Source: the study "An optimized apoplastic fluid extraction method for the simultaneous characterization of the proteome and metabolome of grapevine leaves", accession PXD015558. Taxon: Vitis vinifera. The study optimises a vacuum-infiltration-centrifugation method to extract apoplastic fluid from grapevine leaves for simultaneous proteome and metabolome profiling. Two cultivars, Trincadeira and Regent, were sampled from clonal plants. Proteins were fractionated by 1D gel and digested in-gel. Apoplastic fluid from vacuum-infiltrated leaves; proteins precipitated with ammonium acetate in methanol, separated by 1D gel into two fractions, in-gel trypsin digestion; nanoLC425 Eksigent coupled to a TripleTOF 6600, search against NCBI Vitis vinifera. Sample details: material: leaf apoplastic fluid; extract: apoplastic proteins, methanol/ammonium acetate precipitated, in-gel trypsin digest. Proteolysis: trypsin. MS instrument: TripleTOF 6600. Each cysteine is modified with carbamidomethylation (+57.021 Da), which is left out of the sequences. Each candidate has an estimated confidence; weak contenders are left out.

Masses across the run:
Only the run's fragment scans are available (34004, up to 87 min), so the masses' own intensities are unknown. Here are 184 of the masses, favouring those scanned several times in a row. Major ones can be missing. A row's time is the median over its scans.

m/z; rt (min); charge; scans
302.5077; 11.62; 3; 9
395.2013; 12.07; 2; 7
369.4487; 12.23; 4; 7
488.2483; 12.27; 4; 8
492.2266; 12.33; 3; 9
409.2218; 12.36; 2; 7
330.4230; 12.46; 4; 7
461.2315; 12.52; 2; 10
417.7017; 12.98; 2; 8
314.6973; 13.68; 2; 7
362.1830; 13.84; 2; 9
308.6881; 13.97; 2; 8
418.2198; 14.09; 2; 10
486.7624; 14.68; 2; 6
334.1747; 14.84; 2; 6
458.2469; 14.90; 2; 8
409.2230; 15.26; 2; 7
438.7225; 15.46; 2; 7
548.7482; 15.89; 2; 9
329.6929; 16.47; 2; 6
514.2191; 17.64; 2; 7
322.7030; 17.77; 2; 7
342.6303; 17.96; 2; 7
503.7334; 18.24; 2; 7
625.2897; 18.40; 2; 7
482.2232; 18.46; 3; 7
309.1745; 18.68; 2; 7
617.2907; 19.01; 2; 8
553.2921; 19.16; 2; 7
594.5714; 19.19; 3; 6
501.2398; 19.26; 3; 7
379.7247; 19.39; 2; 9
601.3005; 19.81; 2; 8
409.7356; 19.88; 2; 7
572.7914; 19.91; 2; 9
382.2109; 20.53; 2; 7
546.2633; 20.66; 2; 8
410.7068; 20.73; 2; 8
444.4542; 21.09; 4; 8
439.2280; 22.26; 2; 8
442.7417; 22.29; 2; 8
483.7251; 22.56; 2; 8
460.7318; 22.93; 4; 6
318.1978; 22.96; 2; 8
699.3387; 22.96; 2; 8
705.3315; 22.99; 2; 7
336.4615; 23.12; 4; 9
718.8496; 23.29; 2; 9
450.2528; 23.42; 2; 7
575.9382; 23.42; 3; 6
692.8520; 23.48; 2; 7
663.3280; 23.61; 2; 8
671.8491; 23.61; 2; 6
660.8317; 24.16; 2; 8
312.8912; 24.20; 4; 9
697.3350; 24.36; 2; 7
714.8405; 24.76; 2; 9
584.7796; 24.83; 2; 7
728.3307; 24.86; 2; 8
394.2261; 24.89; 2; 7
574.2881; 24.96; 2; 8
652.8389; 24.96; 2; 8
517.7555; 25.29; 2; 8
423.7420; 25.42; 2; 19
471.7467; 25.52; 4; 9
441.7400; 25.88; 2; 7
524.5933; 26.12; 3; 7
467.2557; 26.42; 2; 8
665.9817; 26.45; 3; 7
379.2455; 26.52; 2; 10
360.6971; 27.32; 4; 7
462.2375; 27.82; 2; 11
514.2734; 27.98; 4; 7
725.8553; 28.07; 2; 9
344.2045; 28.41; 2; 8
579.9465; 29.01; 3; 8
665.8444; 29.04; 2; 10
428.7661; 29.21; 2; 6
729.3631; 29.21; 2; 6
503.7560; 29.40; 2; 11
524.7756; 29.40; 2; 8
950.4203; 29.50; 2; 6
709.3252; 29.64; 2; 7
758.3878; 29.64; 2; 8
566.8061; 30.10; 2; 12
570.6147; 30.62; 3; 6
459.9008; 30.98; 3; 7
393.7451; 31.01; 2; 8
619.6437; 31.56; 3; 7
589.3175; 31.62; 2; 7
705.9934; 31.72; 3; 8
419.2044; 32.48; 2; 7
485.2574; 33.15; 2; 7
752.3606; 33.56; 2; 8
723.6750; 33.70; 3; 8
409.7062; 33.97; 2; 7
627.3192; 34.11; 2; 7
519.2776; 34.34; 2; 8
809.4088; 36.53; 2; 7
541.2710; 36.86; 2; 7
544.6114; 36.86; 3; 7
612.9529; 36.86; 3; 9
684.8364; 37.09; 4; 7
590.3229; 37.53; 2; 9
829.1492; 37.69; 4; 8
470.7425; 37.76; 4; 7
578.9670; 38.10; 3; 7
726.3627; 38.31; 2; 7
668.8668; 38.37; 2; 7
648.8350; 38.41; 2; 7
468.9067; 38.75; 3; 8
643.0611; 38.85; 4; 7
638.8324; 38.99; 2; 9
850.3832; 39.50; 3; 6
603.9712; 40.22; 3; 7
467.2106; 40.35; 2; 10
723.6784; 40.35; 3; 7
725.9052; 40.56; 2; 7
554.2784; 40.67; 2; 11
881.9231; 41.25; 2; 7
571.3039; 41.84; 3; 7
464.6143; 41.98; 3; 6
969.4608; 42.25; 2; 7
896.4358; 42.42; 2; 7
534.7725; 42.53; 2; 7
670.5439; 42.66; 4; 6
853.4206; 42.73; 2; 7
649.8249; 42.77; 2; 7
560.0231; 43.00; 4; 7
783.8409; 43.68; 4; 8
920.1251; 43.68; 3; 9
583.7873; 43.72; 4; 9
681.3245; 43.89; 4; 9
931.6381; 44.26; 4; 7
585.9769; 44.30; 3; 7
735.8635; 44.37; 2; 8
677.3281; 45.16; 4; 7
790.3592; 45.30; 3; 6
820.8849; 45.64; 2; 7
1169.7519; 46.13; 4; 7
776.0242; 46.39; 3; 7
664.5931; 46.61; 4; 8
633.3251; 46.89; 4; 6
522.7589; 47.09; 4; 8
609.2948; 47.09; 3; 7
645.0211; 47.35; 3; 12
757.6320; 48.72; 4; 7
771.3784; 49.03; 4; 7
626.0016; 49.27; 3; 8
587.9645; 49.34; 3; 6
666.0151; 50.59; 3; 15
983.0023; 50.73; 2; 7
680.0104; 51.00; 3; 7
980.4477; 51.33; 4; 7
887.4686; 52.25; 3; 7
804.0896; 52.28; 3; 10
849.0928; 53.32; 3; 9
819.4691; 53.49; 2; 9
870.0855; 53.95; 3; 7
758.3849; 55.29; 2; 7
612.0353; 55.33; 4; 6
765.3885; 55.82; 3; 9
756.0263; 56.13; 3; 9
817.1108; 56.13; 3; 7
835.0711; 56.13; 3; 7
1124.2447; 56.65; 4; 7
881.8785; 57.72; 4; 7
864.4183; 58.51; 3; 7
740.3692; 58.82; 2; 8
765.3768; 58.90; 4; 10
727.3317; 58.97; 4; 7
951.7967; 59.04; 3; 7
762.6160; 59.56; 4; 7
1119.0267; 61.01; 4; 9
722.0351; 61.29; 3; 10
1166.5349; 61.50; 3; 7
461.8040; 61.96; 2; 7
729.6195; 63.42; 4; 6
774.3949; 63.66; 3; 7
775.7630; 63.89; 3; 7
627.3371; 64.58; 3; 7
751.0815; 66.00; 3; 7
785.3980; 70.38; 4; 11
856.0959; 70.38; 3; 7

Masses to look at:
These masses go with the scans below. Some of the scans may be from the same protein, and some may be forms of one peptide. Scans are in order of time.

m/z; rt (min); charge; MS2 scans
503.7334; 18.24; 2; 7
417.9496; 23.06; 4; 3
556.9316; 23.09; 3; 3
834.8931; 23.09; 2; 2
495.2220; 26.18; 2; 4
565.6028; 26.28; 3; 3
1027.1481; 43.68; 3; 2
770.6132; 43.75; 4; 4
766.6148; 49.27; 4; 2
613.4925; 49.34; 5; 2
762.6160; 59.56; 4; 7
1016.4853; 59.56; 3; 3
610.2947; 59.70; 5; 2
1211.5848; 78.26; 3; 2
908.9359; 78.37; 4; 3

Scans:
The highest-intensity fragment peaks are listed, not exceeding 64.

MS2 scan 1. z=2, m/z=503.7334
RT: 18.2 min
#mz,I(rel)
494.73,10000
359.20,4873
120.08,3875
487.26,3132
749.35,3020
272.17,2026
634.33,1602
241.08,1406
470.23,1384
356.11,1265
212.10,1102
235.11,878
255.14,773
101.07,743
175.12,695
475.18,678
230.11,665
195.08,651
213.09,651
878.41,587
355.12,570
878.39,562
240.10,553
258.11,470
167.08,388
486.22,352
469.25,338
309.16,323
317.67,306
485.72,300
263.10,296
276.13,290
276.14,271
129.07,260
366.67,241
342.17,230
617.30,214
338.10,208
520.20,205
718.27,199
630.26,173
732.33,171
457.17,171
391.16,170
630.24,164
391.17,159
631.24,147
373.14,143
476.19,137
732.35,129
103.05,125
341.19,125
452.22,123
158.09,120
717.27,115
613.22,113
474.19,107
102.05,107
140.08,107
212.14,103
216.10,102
Annotation:
101.07	a1
102.05	imm(E)
120.08	imm(F)
158.09	y1-NH3
175.12	y1
216.10	int. QS
230.11	a2
235.11	int. DF-CO
240.10	b2-H2O
241.08	b2-NH3
255.14	y2-NH3
258.11	b2
263.10	int. DF
272.17	y2
276.13	int. FQ
309.16	y5-NH3++
317.67	y5++
341.19	y3-H2O
342.17	y3-NH3
355.12	b3-H2O
356.11	b3-NH3
359.20	y3
366.67	y6-NH3++
373.14	b3
391.16	int. DFQ
469.25	y4-H2O
470.23	y4-NH3
487.26	y4
494.73	precursor-H2O++
520.20	b4
617.30	y5-NH3
631.24	b5-NH3
634.33	y5
718.27	b6-NH3
732.33	y6-NH3
749.35	y6
878.39	y7
Candidate: QEDFQSPR
Assignment confidence: confident

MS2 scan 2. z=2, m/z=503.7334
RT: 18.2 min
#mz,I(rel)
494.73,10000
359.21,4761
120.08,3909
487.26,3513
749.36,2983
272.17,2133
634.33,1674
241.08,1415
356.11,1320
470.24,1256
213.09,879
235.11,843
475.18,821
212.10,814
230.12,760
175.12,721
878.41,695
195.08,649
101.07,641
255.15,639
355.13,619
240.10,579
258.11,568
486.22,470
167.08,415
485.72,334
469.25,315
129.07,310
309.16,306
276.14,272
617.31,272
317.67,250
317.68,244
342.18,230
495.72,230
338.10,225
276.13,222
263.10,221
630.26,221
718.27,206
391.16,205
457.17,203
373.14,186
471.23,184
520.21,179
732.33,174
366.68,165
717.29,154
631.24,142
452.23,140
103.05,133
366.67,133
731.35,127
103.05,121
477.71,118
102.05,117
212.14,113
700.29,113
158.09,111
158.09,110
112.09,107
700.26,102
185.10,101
The same precursor as scan 1 and at about the same time. The peaks in common include that scan's y1, y2, y3, y4, y5, y5++, y6 and y7.
Annotation:
101.07	a1
102.05	imm(E)
112.09	imm(R-NH3)
120.08	imm(F)
158.09	y1-NH3
167.08	int. SP-H2O
175.12	y1
185.10	int. SP
230.12	a2
235.11	int. DF-CO
240.10	b2-H2O
241.08	b2-NH3
255.15	y2-NH3
258.11	b2
263.10	int. DF
272.17	y2
276.14	int. FQ
309.16	y5-NH3++
317.67	y5++
342.18	y3-NH3
355.13	b3-H2O
356.11	b3-NH3
359.21	y3
366.67	y6-NH3++
391.16	int. DFQ
469.25	y4-H2O
470.24	y4-NH3
487.26	y4
494.73	precursor-H2O++
520.21	b4
617.31	y5-NH3
630.26	b5-H2O
631.24	b5-NH3
634.33	y5
717.29	b6-H2O
718.27	b6-NH3
731.35	y6-H2O
732.33	y6-NH3
749.36	y6
878.41	y7
Candidate: QEDFQSPR
Assignment confidence: confident

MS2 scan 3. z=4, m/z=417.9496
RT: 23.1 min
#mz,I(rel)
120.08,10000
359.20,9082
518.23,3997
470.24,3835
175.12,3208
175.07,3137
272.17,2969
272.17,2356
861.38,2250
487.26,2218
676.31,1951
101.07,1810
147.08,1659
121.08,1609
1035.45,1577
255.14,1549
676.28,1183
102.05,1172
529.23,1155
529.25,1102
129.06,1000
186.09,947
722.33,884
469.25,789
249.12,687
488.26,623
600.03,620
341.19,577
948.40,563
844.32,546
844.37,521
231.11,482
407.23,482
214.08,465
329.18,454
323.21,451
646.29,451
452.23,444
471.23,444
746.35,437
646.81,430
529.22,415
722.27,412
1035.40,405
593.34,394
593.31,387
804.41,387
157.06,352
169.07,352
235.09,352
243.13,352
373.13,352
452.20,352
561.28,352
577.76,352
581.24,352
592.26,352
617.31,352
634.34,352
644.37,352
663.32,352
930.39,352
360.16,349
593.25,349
Relative to scan 1, the neutral mass is about 662.32 Da heavier. Shared peaks include that scan's y1, y2, y3, y4 and y5. Shifted by that mass: that scan's b3 to 1035.45 (b9 here).
Annotation:
101.07	imm(Q)
102.05	imm(E)
120.08	imm(F)
121.08	imm(F) M+1
147.08	a2
157.06	b2-H2O
175.07	b2
175.12	y1
186.09	int. GQ
214.08	b3-H2O
255.14	y2-NH3
272.17	y2
341.19	y3-H2O
359.20	y3
360.16	b4
373.13	int. QED
452.20	b8-NH3++
469.25	y4-H2O
470.24	y4-NH3
487.26	y4
518.23	b9++
529.23	int. RQED
561.28	int. FRQE
617.31	y5-NH3
634.34	y5
646.29	b6-NH3
663.32	b6
861.38	y7-NH3
1035.45	b9
Candidate: SSGQFRQEDFQSPR
Assignment confidence: confident

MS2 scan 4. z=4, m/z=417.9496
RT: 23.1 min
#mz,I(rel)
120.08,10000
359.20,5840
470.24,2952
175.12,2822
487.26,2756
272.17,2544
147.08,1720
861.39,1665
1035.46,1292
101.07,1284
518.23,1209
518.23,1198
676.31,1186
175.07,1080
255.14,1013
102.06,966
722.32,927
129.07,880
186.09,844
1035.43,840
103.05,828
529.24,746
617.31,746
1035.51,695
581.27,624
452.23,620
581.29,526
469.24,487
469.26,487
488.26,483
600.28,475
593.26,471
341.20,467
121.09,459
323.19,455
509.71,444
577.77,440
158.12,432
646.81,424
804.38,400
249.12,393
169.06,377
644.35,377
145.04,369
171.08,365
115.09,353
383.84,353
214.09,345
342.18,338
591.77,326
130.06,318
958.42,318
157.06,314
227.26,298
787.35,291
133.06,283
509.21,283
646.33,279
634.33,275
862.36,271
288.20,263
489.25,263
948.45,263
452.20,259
Same precursor as scan 3 and at about the same time. Shared peaks include scan 3's b2, b9, b9++, y1, y2, y3, y4 and y5.
Annotation:
101.07	imm(Q)
102.06	imm(E)
120.08	imm(F)
121.09	imm(F) M+1
147.08	a2
157.06	b2-H2O
175.07	b2
175.12	y1
186.09	int. GQ
214.09	b3-H2O
255.14	y2-NH3
272.17	y2
341.20	y3-H2O
342.18	y3-NH3
359.20	y3
452.20	b8-NH3++
469.26	y4-H2O
470.24	y4-NH3
487.26	y4
488.26	y4 M+1
489.25	int. GQFR
509.21	b9-H2O++
509.71	b9-NH3++
518.23	b9++
529.24	int. RQED
591.77	b10++
617.31	y5-NH3
634.33	y5
646.33	y10-H2O++
861.39	y7-NH3
1035.46	b9
Candidate: SSGQFRQEDFQSPR
Assignment confidence: probable

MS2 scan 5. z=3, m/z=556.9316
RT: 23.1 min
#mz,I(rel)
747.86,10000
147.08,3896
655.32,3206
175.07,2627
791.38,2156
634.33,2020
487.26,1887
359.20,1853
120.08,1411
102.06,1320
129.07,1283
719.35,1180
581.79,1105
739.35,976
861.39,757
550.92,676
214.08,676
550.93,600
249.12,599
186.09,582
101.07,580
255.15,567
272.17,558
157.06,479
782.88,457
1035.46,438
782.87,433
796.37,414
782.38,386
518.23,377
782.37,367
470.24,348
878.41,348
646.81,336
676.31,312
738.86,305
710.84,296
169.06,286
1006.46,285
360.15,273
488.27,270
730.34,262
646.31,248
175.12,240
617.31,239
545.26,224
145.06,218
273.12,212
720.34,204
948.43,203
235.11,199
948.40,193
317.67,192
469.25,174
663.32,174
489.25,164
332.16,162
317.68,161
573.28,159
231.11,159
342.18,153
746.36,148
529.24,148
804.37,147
Same neutral mass as scan 3, at another charge and at about the same time. Recurring here: scan 3's b6, b9, b9++, y1, y2, y3, y4 and y5.
Annotation:
101.07	imm(Q)
102.06	imm(E)
120.08	imm(F)
145.06	int. SG
147.08	a2
157.06	b2-H2O
175.07	b2
175.12	y1
186.09	int. GQ
214.08	b3-H2O
255.15	y2-NH3
272.17	y2
273.12	int. SGQ
317.67	y5++
332.16	b6++
342.18	y3-NH3
359.20	y3
360.15	b4
469.25	y4-H2O
470.24	y4-NH3
487.26	y4
488.27	y4 M+1
518.23	b9++
529.24	int. RQED
550.92	precursor-H2O+++
573.28	y9-NH3++
581.79	y9++
617.31	y5-NH3
634.33	y5
655.32	y10++
663.32	b6
710.84	y11-NH3++
719.35	y11++
782.37	y13-H2O++
782.87	y13-NH3++
782.88	y13-H2O++ M+1
791.38	b7
861.39	y7-NH3
878.41	y7
1006.46	y8
1035.46	b9
Candidate: SSGQFRQEDFQSPR
Assignment confidence: confident

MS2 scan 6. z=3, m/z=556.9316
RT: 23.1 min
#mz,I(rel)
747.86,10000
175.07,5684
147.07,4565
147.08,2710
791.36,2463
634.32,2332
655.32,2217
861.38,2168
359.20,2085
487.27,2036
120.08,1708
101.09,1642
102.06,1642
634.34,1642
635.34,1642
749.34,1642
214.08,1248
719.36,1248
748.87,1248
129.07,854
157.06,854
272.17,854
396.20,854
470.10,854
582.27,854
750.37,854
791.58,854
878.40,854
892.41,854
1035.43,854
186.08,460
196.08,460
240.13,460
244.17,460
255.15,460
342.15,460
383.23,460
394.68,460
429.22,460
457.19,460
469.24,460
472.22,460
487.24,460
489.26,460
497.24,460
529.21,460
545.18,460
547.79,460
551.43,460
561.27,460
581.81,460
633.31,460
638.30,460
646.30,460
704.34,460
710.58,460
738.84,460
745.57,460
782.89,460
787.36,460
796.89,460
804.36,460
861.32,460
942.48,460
Same precursor as scan 5 and at about the same time. Recurring here: that scan's b7, y2, y3, y4, y5, y7, y10++ and y11++.
Annotation:
102.06	imm(E)
120.08	imm(F)
147.08	a2
157.06	b2-H2O
175.07	b2
214.08	b3-H2O
255.15	y2-NH3
272.17	y2
342.15	b4-H2O
359.20	y3
396.20	b7++
469.24	y4-H2O
487.27	y4
489.26	int. GQFR
581.81	y9++
634.34	y5
646.30	b6-NH3
655.32	y10++
719.36	y11++
738.84	b13-H2O++
747.86	b13++
749.34	y6
782.89	y13-NH3++
791.36	b7
861.38	y7-NH3
878.40	y7
1035.43	b9
Candidate: SSGQFRQEDFQSPR
Assignment confidence: confident

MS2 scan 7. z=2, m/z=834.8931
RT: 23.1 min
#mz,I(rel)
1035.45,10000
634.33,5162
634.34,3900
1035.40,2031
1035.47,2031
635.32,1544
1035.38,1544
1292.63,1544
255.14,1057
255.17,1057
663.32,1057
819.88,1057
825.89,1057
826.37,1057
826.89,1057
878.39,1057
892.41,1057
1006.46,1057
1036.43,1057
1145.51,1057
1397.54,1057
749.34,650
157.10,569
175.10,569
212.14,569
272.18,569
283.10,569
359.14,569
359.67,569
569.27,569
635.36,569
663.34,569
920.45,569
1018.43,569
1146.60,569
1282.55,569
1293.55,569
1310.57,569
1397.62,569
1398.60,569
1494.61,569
Same neutral mass as scan 5, in a different charge state and at about the same time. Recurring here: scan 5's b6, b9, y2, y5, y7 and y8.
Annotation:
157.10	y1-H2O
255.14	y2-NH3
272.18	y2
634.33	y5
635.32	a6
663.32	b6
749.34	y6
825.89	precursor-H2O++
826.37	precursor-NH3++
878.39	y7
1006.46	y8
1018.43	b9-NH3
1035.45	b9
1145.51	y9-NH3
1292.63	y10-NH3
1293.55	b11-NH3
1310.57	b11
1397.62	b12
1494.61	b13
Candidate: SSGQFRQEDFQSPR
Assignment confidence: confident

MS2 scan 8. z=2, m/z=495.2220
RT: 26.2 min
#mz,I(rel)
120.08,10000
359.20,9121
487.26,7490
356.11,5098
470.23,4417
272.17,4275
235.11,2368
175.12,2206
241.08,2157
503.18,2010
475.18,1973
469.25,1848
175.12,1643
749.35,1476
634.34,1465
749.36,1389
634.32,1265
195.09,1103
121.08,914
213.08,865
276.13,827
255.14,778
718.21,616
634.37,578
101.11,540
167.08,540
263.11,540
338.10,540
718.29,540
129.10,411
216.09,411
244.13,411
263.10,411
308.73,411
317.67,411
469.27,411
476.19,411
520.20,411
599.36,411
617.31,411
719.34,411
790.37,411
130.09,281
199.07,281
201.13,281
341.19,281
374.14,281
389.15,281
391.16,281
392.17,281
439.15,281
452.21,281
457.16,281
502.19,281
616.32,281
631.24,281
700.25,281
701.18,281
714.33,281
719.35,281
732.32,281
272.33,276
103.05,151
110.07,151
Against scan 1, this peptide measures about 17.02 Da lighter. Shared peaks include that scan's y1, y2, y3, y4, y5, y5++ and y6. Moved by the same mass: scan 1's b2 to 241.08, b3 to 356.11, b4 to 503.18.
Annotation:
120.08	imm(F)
121.08	imm(F) M+1
175.12	y1
213.08	a2
216.09	int. QS
235.11	int. DF-CO
241.08	b2
244.13	y4++
255.14	y2-NH3
263.11	int. DF
272.17	y2
276.13	int. FQ
317.67	y5++
338.10	b3-H2O
341.19	y3-H2O
356.11	b3
359.20	y3
391.16	int. DFQ
469.25	y4-H2O
470.23	y4-NH3
475.18	a4
476.19	a4 M+1
487.26	y4
503.18	b4
520.20	int. EDFQ
616.32	y5-H2O
617.31	y5-NH3
631.24	b5
634.34	y5
700.25	b6-H2O
718.29	b6
732.32	y6-NH3
749.36	y6
Candidate: [-17.0265]-QEDFQSPR
Assignment confidence: confident

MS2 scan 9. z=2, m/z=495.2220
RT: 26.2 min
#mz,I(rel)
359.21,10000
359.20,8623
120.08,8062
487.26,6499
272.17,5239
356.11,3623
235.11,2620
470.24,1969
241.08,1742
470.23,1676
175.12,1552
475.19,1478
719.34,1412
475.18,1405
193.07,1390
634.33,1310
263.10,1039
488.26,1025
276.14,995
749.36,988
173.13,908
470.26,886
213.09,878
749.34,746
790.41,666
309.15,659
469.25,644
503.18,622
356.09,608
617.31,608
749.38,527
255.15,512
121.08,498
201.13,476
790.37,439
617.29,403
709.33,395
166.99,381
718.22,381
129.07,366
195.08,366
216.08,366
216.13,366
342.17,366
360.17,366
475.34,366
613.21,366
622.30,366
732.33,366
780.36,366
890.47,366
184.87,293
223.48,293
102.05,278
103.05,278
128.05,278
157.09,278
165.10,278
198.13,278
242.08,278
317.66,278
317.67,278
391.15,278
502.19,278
Same precursor as scan 8 and at about the same time. Recurring here: scan 8's b4, y1, y2, y3, y4, y5, y5++ and y6.
Annotation:
102.05	imm(E)
120.08	imm(F)
121.08	imm(F) M+1
175.12	y1
213.09	a2
235.11	int. DF-CO
241.08	b2
242.08	b2 M+1
255.15	y2-NH3
263.10	int. DF
272.17	y2
276.14	int. FQ
309.15	y5-NH3++
317.67	y5++
356.11	b3
359.20	y3
469.25	y4-H2O
470.24	y4-NH3
475.18	a4
487.26	y4
488.26	y4 M+1
503.18	b4
617.31	y5-NH3
634.33	y5
732.33	y6-NH3
749.36	y6
Candidate: [-17.0265]-QEDFQSPR
Assignment confidence: confident

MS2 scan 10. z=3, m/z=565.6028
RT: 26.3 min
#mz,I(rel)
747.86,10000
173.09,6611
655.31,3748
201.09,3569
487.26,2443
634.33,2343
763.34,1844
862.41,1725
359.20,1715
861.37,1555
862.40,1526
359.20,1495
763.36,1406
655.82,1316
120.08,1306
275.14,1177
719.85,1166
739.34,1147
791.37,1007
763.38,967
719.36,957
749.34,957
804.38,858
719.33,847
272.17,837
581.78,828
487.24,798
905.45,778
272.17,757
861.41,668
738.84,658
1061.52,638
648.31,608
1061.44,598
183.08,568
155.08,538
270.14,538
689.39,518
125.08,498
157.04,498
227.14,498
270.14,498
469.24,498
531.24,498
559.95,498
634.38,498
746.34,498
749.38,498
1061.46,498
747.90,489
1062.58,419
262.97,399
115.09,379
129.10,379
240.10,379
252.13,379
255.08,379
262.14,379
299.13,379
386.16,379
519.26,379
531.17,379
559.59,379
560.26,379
Against scan 5, the neutral mass is about 26.01 Da heavier. Recurring here: scan 5's y2, y3, y4, y5, y9++, y10++ and y11++. Shifted by that mass, divided by the ion's charge: scan 5's b2 to 201.09, b4 to 386.16, b9 to 1061.46, b9++ to 531.24.
Annotation:
120.08	imm(F)
173.09	a2
183.08	b2-H2O
201.09	b2
240.10	b3-H2O
272.17	y2
359.20	y3
386.16	b4
469.24	y4-H2O
487.26	y4
531.24	b9++
559.59	precursor-H2O+++
581.78	y9++
634.33	y5
655.31	y10++
655.82	y10++ M+1
719.36	y11++
719.85	y11++ M+1
738.84	y12-H2O++
739.34	y12-NH3++
747.86	y12++
749.34	y6
791.37	y13++
861.37	y7-NH3
1061.46	b9
Candidate: [+26.0157]-SSGQFRQEDFQSPR
Assignment confidence: likely

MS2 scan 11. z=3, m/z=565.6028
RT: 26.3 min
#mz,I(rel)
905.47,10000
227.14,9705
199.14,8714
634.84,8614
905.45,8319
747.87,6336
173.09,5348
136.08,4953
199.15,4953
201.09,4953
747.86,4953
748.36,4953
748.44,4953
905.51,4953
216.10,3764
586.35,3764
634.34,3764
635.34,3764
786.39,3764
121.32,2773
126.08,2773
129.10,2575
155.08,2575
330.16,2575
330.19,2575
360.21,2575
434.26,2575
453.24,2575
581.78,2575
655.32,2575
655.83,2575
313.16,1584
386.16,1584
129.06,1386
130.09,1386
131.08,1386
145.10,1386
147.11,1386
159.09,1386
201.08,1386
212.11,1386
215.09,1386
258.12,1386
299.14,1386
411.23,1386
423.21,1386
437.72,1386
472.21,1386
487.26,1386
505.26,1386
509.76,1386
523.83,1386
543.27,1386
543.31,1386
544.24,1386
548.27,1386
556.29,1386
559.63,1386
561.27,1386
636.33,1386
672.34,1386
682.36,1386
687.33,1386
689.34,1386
Annotation: no assignments
Candidate: unassigned

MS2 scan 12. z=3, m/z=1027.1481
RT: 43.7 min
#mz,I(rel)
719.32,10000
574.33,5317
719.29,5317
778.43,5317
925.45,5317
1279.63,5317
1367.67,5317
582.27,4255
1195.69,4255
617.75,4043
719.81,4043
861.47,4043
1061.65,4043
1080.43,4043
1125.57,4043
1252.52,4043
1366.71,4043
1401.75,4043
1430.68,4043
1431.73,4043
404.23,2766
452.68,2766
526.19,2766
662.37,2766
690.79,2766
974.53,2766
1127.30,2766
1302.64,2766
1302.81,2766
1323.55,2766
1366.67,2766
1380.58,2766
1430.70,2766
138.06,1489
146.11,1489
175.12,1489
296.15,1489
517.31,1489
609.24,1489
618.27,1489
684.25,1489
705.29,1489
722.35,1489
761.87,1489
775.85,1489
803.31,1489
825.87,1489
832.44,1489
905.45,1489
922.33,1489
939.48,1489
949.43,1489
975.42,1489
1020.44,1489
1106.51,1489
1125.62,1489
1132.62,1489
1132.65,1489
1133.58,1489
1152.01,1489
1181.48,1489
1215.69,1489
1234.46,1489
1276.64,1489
Annotation:
175.12	y1
404.23	y4
452.68	b9-H2O++
517.31	y5
526.19	b5
574.33	y6
617.75	b13-H2O++
684.25	b7
690.79	b15++
719.29	b16++
719.81	b16++ M+1
775.85	b17++
778.43	y8
803.31	b8-H2O
905.45	y19-H2O++
922.33	b9
925.45	y9
974.53	y10-CH4SO
975.42	b10-H2O
1080.43	b11
1125.57	y11
1132.62	y12-CH4SO
1181.48	b12
1252.52	b13
1279.63	y13-CH4SO
1323.55	b14
1366.67	y14-CH4SO
1380.58	b15
1430.68	y14
Candidate: DSEGHGTHTASTAAGGLVSM[+15.9949]ASLM[+15.9949]GFGLGTAR
Assignment confidence: confident

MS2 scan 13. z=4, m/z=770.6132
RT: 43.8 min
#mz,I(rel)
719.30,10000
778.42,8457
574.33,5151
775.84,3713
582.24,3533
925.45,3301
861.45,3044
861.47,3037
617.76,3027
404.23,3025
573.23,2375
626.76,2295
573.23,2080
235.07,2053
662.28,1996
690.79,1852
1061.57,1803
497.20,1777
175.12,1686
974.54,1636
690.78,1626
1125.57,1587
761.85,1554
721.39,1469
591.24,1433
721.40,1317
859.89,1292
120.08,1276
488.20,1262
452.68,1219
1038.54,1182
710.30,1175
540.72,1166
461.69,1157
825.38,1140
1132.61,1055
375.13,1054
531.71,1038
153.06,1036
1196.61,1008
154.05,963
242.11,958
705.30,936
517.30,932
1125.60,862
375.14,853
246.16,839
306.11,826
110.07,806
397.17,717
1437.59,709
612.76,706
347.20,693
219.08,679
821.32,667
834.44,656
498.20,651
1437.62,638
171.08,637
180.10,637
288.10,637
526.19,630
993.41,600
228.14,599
Same neutral mass as scan 12, in a different charge state and at about the same time. Shared peaks include scan 12's b17++, y1, y4, y5, y6, y8, y9 and y11.
Annotation:
110.07	imm(H)
120.08	imm(F)
175.12	y1
219.08	int. M[+15.9949]A
228.14	int. GGL
235.07	int. SM[+15.9949]
246.16	y2
288.10	int. SM[+15.9949]A-H2O
306.11	int. SM[+15.9949]A
347.20	y3
404.23	y4
452.68	b9-H2O++
461.69	b9++
488.20	b10-H2O++
497.20	b10++
498.20	a5
517.30	y5
526.19	b5
531.71	b11-H2O++
540.72	b11++
574.33	y6
582.24	b12-H2O++
591.24	b12++
617.76	b13-H2O++
626.76	b13++
662.28	b14++
690.79	b15++
710.30	b16-H2O++
719.30	b16++
721.40	y7
775.84	b17++
778.42	y8
821.32	b8
825.38	b18++
859.89	b19-H2O++
861.45	y9-CH4SO
925.45	y9
974.54	y10-CH4SO
993.41	b10
1038.54	y10
1061.57	y11-CH4SO
1125.57	y11
1132.61	y12-CH4SO
1196.61	y12
1437.59	b16
Candidate: DSEGHGTHTASTAAGGLVSM[+15.9949]ASLM[+15.9949]GFGLGTAR
Assignment confidence: confident

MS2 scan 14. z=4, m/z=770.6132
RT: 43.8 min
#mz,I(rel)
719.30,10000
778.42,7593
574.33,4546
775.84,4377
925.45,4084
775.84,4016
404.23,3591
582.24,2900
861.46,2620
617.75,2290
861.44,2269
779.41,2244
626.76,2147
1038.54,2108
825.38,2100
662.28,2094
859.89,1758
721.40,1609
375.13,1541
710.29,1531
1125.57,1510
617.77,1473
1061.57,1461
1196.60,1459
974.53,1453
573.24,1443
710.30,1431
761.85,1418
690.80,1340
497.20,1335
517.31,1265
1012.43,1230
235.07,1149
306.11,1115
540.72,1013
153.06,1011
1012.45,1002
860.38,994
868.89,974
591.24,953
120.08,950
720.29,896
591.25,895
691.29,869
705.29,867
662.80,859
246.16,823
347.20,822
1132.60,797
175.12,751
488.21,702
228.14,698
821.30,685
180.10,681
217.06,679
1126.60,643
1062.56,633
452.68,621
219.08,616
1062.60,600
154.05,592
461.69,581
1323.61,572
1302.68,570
The same precursor as scan 13 and at about the same time. Recurring here: that scan's y5, y6, y7, y8, y9, y10, y11 and y12.
Annotation:
120.08	imm(F)
175.12	y1
217.06	int. SM[+15.9949]-H2O
219.08	int. M[+15.9949]A
228.14	int. GGL
235.07	int. SM[+15.9949]
246.16	y2
306.11	int. SM[+15.9949]A
347.20	y3
404.23	y4
452.68	b9-H2O++
461.69	b9++
488.21	b10-H2O++
497.20	b10++
517.31	y5
540.72	b11++
574.33	y6
582.24	b12-H2O++
591.25	b12++
617.75	b13-H2O++
626.76	b13++
662.28	b14++
690.80	b15++
710.30	b16-H2O++
719.30	b16++
721.40	y7
775.84	b17++
778.42	y8
779.41	y8 M+1
821.30	b8
825.38	b18++
859.89	b19-H2O++
860.38	b19-H2O++ M+1
861.46	y9-CH4SO
868.89	b19++
925.45	y9
974.53	y10-CH4SO
1012.45	b22-H2O++
1038.54	y10
1061.57	y11-CH4SO
1062.56	y11-CH4SO M+1
1125.57	y11
1132.60	y12-CH4SO
1196.60	y12
Candidate: DSEGHGTHTASTAAGGLVSM[+15.9949]ASLM[+15.9949]GFGLGTAR
Assignment confidence: confident

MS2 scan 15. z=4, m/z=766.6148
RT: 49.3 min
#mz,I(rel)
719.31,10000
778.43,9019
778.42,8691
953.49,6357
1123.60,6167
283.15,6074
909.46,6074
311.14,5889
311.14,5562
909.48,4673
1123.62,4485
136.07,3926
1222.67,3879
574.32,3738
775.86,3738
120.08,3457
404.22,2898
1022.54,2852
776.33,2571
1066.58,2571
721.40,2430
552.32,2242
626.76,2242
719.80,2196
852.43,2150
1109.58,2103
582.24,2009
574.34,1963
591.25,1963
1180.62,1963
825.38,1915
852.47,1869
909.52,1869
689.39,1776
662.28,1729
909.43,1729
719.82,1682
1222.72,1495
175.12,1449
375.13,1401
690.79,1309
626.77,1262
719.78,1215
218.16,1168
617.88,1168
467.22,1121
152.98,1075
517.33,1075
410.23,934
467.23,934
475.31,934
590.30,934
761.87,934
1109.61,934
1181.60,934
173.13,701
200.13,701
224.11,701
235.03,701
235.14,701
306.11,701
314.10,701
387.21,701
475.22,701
Relative to scan 12, this peptide measures about 15.99 Da lighter. Shared peaks include that scan's b15++, b16++, b17++, y1, y4, y6 and y8. Shifted by that mass: scan 12's y9 to 909.46, y11 to 1109.58.
Annotation:
120.08	imm(F)
175.12	y1
306.11	int. SM[+15.9949]A
314.10	b3-H2O
387.21	y4-NH3
404.22	y4
574.32	y6
582.24	b12-H2O++
591.25	b12++
626.76	b13++
662.28	b14++
690.79	b15++
719.31	b16++
719.80	b16++ M+1
721.40	y7
775.86	b17++
778.42	y8
825.38	b18++
909.46	y9
1022.54	y10
1109.58	y11
1180.62	y12
1181.60	y25-H2O++
Candidate: DSEGHGTHTASTAAGGLVSM[+15.9949]ASLMGFGLGTAR
Assignment confidence: confident

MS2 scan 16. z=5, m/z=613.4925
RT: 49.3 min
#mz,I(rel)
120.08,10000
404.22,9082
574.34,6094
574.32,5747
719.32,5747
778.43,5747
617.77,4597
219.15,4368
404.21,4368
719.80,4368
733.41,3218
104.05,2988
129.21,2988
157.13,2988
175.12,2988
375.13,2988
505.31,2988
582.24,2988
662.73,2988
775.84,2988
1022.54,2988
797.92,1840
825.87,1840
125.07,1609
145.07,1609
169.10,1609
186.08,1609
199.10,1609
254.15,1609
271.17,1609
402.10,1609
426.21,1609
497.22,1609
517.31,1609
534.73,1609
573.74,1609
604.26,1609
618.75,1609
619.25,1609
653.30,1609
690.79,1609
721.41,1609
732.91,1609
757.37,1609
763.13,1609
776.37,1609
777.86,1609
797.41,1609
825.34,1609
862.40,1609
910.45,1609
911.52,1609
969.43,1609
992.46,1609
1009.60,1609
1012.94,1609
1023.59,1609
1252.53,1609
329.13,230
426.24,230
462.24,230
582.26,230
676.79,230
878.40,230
The same neutral mass as scan 15, in a different charge state and at about the same time. The peaks in common include that scan's b16++, b17++, y1, y4, y6, y7, y8 and y10.
Annotation:
120.08	imm(F)
175.12	y1
404.22	y4
497.22	b10++
517.31	y5
574.32	y6
582.24	b12-H2O++
617.77	b13-H2O++
653.30	b14-H2O++
690.79	b15++
719.32	b16++
721.41	y7
757.37	y15++
775.84	b17++
778.43	y8
862.40	y18-NH3++
992.46	y21++
1022.54	y10
1252.53	b13
Candidate: DSEGHGTHTASTAAGGLVSM[+15.9949]ASLMGFGLGTAR
Assignment confidence: likely
Runners-up: DSEGHGTHTASTAAGGLVSMASLM[+15.9949]GFGLGTAR - unlikely

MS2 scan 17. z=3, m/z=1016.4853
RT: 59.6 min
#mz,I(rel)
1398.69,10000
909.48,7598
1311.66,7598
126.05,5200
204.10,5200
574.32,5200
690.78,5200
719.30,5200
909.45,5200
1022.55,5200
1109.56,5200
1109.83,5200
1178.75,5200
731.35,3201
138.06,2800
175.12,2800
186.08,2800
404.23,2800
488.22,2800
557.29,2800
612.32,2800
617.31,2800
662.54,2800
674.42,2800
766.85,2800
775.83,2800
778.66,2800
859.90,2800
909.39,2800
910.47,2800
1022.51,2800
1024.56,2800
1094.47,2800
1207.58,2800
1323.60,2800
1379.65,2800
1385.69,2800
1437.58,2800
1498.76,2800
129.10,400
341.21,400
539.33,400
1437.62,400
Compared with scan 15, the neutral mass is about 16.00 Da lighter. Recurring here: scan 15's b15++, b16++, y1, y6, y9, y10 and y11.
Annotation:
175.12	y1
186.08	int. AGG
404.23	y4
488.22	b10-H2O++
557.29	y6-NH3
574.32	y6
690.78	b15++
719.30	b16++
766.85	b17-H2O++
775.83	b17++
859.90	b19-H2O++
909.45	y9
1022.55	y10
1109.56	y11
1311.66	y13
1323.60	b14
1398.69	y14
1437.58	b16
Candidate: DSEGHGTHTASTAAGGLVSMASLMGFGLGTAR
Assignment confidence: probable

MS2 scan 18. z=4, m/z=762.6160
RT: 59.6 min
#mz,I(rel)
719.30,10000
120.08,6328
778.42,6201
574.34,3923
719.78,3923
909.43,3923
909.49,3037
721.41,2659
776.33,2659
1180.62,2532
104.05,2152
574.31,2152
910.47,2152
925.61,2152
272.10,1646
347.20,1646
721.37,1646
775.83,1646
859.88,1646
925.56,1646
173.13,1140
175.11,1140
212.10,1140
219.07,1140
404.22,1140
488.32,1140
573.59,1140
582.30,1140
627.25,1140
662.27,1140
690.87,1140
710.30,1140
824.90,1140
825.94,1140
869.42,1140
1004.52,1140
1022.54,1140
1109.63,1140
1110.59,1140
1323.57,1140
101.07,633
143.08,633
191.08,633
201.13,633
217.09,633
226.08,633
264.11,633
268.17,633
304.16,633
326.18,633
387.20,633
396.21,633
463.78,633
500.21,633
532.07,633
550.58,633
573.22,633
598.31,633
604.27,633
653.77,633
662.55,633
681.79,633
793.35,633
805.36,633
Same neutral mass as scan 17, in a different charge state and at about the same time. Recurring here: that scan's b14, b16++, b17++, y9 and y10.
Annotation:
104.05	imm(M)
120.08	imm(F)
143.08	int. AA
175.11	y1
347.20	y3
387.20	y4-NH3
404.22	y4
550.58	b18+++
574.34	y6
582.30	y12-NH3++
662.27	b14++
681.79	b15-H2O++
710.30	b16-H2O++
719.30	b16++
721.41	y7
775.83	b17++
776.33	b25+++
778.42	y8
825.94	y17-NH3++
859.88	b19-H2O++
909.43	y9
1004.52	y10-H2O
1022.54	y10
1180.62	y12
1323.57	b14
Candidate: DSEGHGTHTASTAAGGLVSMASLMGFGLGTAR
Assignment confidence: probable

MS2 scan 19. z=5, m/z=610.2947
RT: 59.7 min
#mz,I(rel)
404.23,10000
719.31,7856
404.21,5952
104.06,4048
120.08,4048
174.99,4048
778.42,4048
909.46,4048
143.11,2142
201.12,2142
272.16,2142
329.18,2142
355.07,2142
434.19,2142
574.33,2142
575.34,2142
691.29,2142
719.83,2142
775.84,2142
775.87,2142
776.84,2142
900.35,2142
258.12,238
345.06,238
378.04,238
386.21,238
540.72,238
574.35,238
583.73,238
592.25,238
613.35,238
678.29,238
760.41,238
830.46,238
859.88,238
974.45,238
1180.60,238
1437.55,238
Same neutral mass as scan 18, at another charge and at about the same time. Recurring here: that scan's b16++, b17++, y6, y8 and y12.
Annotation:
120.08	imm(F)
201.12	int. SL
272.16	int. ASL
329.18	y3-H2O
386.21	y4-H2O
404.23	y4
540.72	b11++
574.33	y6
719.31	b16++
760.41	y8-H2O
775.84	b17++
778.42	y8
859.88	b19-H2O++
909.46	y9
1180.60	y12
1437.55	b16
Candidate: DSEGHGTHTASTAAGGLVSMASLMGFGLGTAR
Assignment confidence: probable

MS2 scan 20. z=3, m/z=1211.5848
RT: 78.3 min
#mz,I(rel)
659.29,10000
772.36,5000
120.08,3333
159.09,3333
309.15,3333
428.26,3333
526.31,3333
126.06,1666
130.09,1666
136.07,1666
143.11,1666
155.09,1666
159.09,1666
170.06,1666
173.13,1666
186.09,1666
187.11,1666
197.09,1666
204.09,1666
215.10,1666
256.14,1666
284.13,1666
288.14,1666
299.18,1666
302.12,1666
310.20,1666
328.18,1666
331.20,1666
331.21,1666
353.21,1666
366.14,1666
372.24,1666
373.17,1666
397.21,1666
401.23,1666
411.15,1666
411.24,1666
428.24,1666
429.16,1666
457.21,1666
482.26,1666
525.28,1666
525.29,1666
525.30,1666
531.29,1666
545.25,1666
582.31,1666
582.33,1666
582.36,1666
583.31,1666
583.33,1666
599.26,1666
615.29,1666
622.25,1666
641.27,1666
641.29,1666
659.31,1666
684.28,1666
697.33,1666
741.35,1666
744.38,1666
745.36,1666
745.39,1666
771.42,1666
Annotation:
120.08	imm(F)
130.09	y1-NH3
159.09	imm(W)
187.11	a2
197.09	b2-H2O
215.10	b2
328.18	b3
331.20	y3
373.17	int. LDSG
397.21	int. IWP
411.24	y4-NH3
428.26	y4
429.16	int. PESD
457.21	b4
525.30	y5
582.33	y6
641.27	b6-H2O
659.29	b6
744.38	a7
772.36	b7
Candidate: [+26.0157]-TSIESDIIIGVLDSGIWPESDSFDDEGFGPPPSK
Assignment confidence: possible

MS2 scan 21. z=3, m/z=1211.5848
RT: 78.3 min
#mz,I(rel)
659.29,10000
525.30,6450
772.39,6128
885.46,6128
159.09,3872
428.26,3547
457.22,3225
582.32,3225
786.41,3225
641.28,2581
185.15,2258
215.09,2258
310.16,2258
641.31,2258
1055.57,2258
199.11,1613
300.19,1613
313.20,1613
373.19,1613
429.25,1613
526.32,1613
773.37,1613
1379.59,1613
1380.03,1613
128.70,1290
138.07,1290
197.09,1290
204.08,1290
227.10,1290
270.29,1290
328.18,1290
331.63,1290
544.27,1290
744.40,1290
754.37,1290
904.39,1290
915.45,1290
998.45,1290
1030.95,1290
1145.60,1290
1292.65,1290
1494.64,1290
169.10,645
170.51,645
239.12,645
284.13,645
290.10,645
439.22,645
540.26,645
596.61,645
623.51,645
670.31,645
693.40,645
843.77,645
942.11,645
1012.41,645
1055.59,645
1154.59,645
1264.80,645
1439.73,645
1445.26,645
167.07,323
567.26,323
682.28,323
Annotation:
159.09	imm(W)
197.09	b2-H2O
199.11	int. PE-CO
227.10	int. PE
290.10	int. SDS
300.19	a3
313.20	y3-H2O
328.18	b3
428.26	y4
439.22	b4-H2O
457.22	b4
525.30	y5
544.27	b5
582.32	y6
641.28	b6-H2O
659.29	b6
754.37	b7-H2O
772.39	b7
786.41	y8
885.46	b8
904.39	y17++
915.45	y9
1055.57	b10
1154.59	b11
1379.59	y13
1494.64	y14
Candidate: [+26.0157]-TSIESDIIIGVLDSGIWPESDSFDDEGFGPPPSK
Assignment confidence: possible

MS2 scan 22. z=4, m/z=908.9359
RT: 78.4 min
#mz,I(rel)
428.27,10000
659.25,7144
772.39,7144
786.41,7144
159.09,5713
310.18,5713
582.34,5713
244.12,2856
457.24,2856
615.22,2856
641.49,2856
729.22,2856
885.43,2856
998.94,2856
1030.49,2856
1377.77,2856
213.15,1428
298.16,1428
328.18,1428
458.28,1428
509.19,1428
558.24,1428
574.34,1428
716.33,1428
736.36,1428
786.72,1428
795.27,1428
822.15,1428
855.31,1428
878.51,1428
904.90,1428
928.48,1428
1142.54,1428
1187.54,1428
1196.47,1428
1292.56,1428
Annotation:
159.09	imm(W)
310.18	b3-H2O
328.18	b3
428.27	y4
457.24	b4
582.34	y6
772.39	b7
786.41	y8
885.43	b8
1030.49	y10
1292.56	y12
Candidate: [+26.0157]-TSIESDIIIGVLDSGIWPESDSFDDEGFGPPPSK
Assignment confidence: possible

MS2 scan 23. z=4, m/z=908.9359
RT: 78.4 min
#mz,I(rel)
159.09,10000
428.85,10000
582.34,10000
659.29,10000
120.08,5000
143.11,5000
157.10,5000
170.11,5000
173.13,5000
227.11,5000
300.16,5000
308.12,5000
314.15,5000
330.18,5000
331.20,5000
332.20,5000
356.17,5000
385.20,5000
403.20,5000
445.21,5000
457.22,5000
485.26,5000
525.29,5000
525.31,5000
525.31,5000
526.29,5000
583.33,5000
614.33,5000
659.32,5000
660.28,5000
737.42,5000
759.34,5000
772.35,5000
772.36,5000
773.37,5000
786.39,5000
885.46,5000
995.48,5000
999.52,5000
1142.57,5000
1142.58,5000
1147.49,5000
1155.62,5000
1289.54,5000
Annotation:
120.08	imm(F)
157.10	y3-H2O++
331.20	y3
385.20	y8-NH3++
457.22	b4
525.31	y5
582.34	y6
659.29	b6
772.36	b7
773.37	b7 M+1
786.39	y8
885.46	b8
1289.54	y24++
Candidate: [+26.0157]-TSIESDIIIGVLDSGIWPESDSFDDEGFGPPPSK
Assignment confidence: unlikely

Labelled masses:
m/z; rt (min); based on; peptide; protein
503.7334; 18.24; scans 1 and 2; QEDFQSPR; Cucumisin (F6HNS9)
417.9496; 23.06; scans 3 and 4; SSGQFRQEDFQSPR; Cucumisin (F6HNS9)
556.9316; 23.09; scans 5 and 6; SSGQFRQEDFQSPR; Cucumisin (F6HNS9)
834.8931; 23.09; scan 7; SSGQFRQEDFQSPR; Cucumisin (F6HNS9)
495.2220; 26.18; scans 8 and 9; [-17.0265]-QEDFQSPR; Cucumisin (F6HNS9)
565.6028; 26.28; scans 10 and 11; [+26.0157]-SSGQFRQEDFQSPR (uncertain); Cucumisin (F6HNS9), if the peptide is right
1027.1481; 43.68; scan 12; DSEGHGTHTASTAAGGLVSM[+15.9949]ASLM[+15.9949]GFGLGTAR; Cucumisin (F6HNS9)
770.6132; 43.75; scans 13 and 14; DSEGHGTHTASTAAGGLVSM[+15.9949]ASLM[+15.9949]GFGLGTAR; Cucumisin (F6HNS9)
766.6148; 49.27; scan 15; DSEGHGTHTASTAAGGLVSM[+15.9949]ASLMGFGLGTAR; Cucumisin (F6HNS9)
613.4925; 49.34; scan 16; DSEGHGTHTASTAAGGLVSM[+15.9949]ASLMGFGLGTAR (site uncertain); Cucumisin (F6HNS9)
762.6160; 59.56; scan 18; DSEGHGTHTASTAAGGLVSMASLMGFGLGTAR; Cucumisin (F6HNS9)
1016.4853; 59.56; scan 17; DSEGHGTHTASTAAGGLVSMASLMGFGLGTAR; Cucumisin (F6HNS9)
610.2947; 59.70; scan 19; DSEGHGTHTASTAAGGLVSMASLMGFGLGTAR; Cucumisin (F6HNS9)
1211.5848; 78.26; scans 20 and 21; [+26.0157]-TSIESDIIIGVLDSGIWPESDSFDDEGFGPPPSK (only a guess); Cucumisin (F6HNS9), if the peptide is right
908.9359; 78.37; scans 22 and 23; [+26.0157]-TSIESDIIIGVLDSGIWPESDSFDDEGFGPPPSK (only a guess); Cucumisin (F6HNS9), if the peptide is right

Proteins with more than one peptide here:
- Scans 1, 2, 3, 4, 5, 6, 7, 8, 9, 12, 13, 14, 15, 16, 17, 18 and 19: 3 peptides of Cucumisin (VIT_13s0019g02490, F6HNS9). These scans cover residues 188-233 of its 1485 residues. Scans 10, 20, 21, 22 and 23 may belong here too.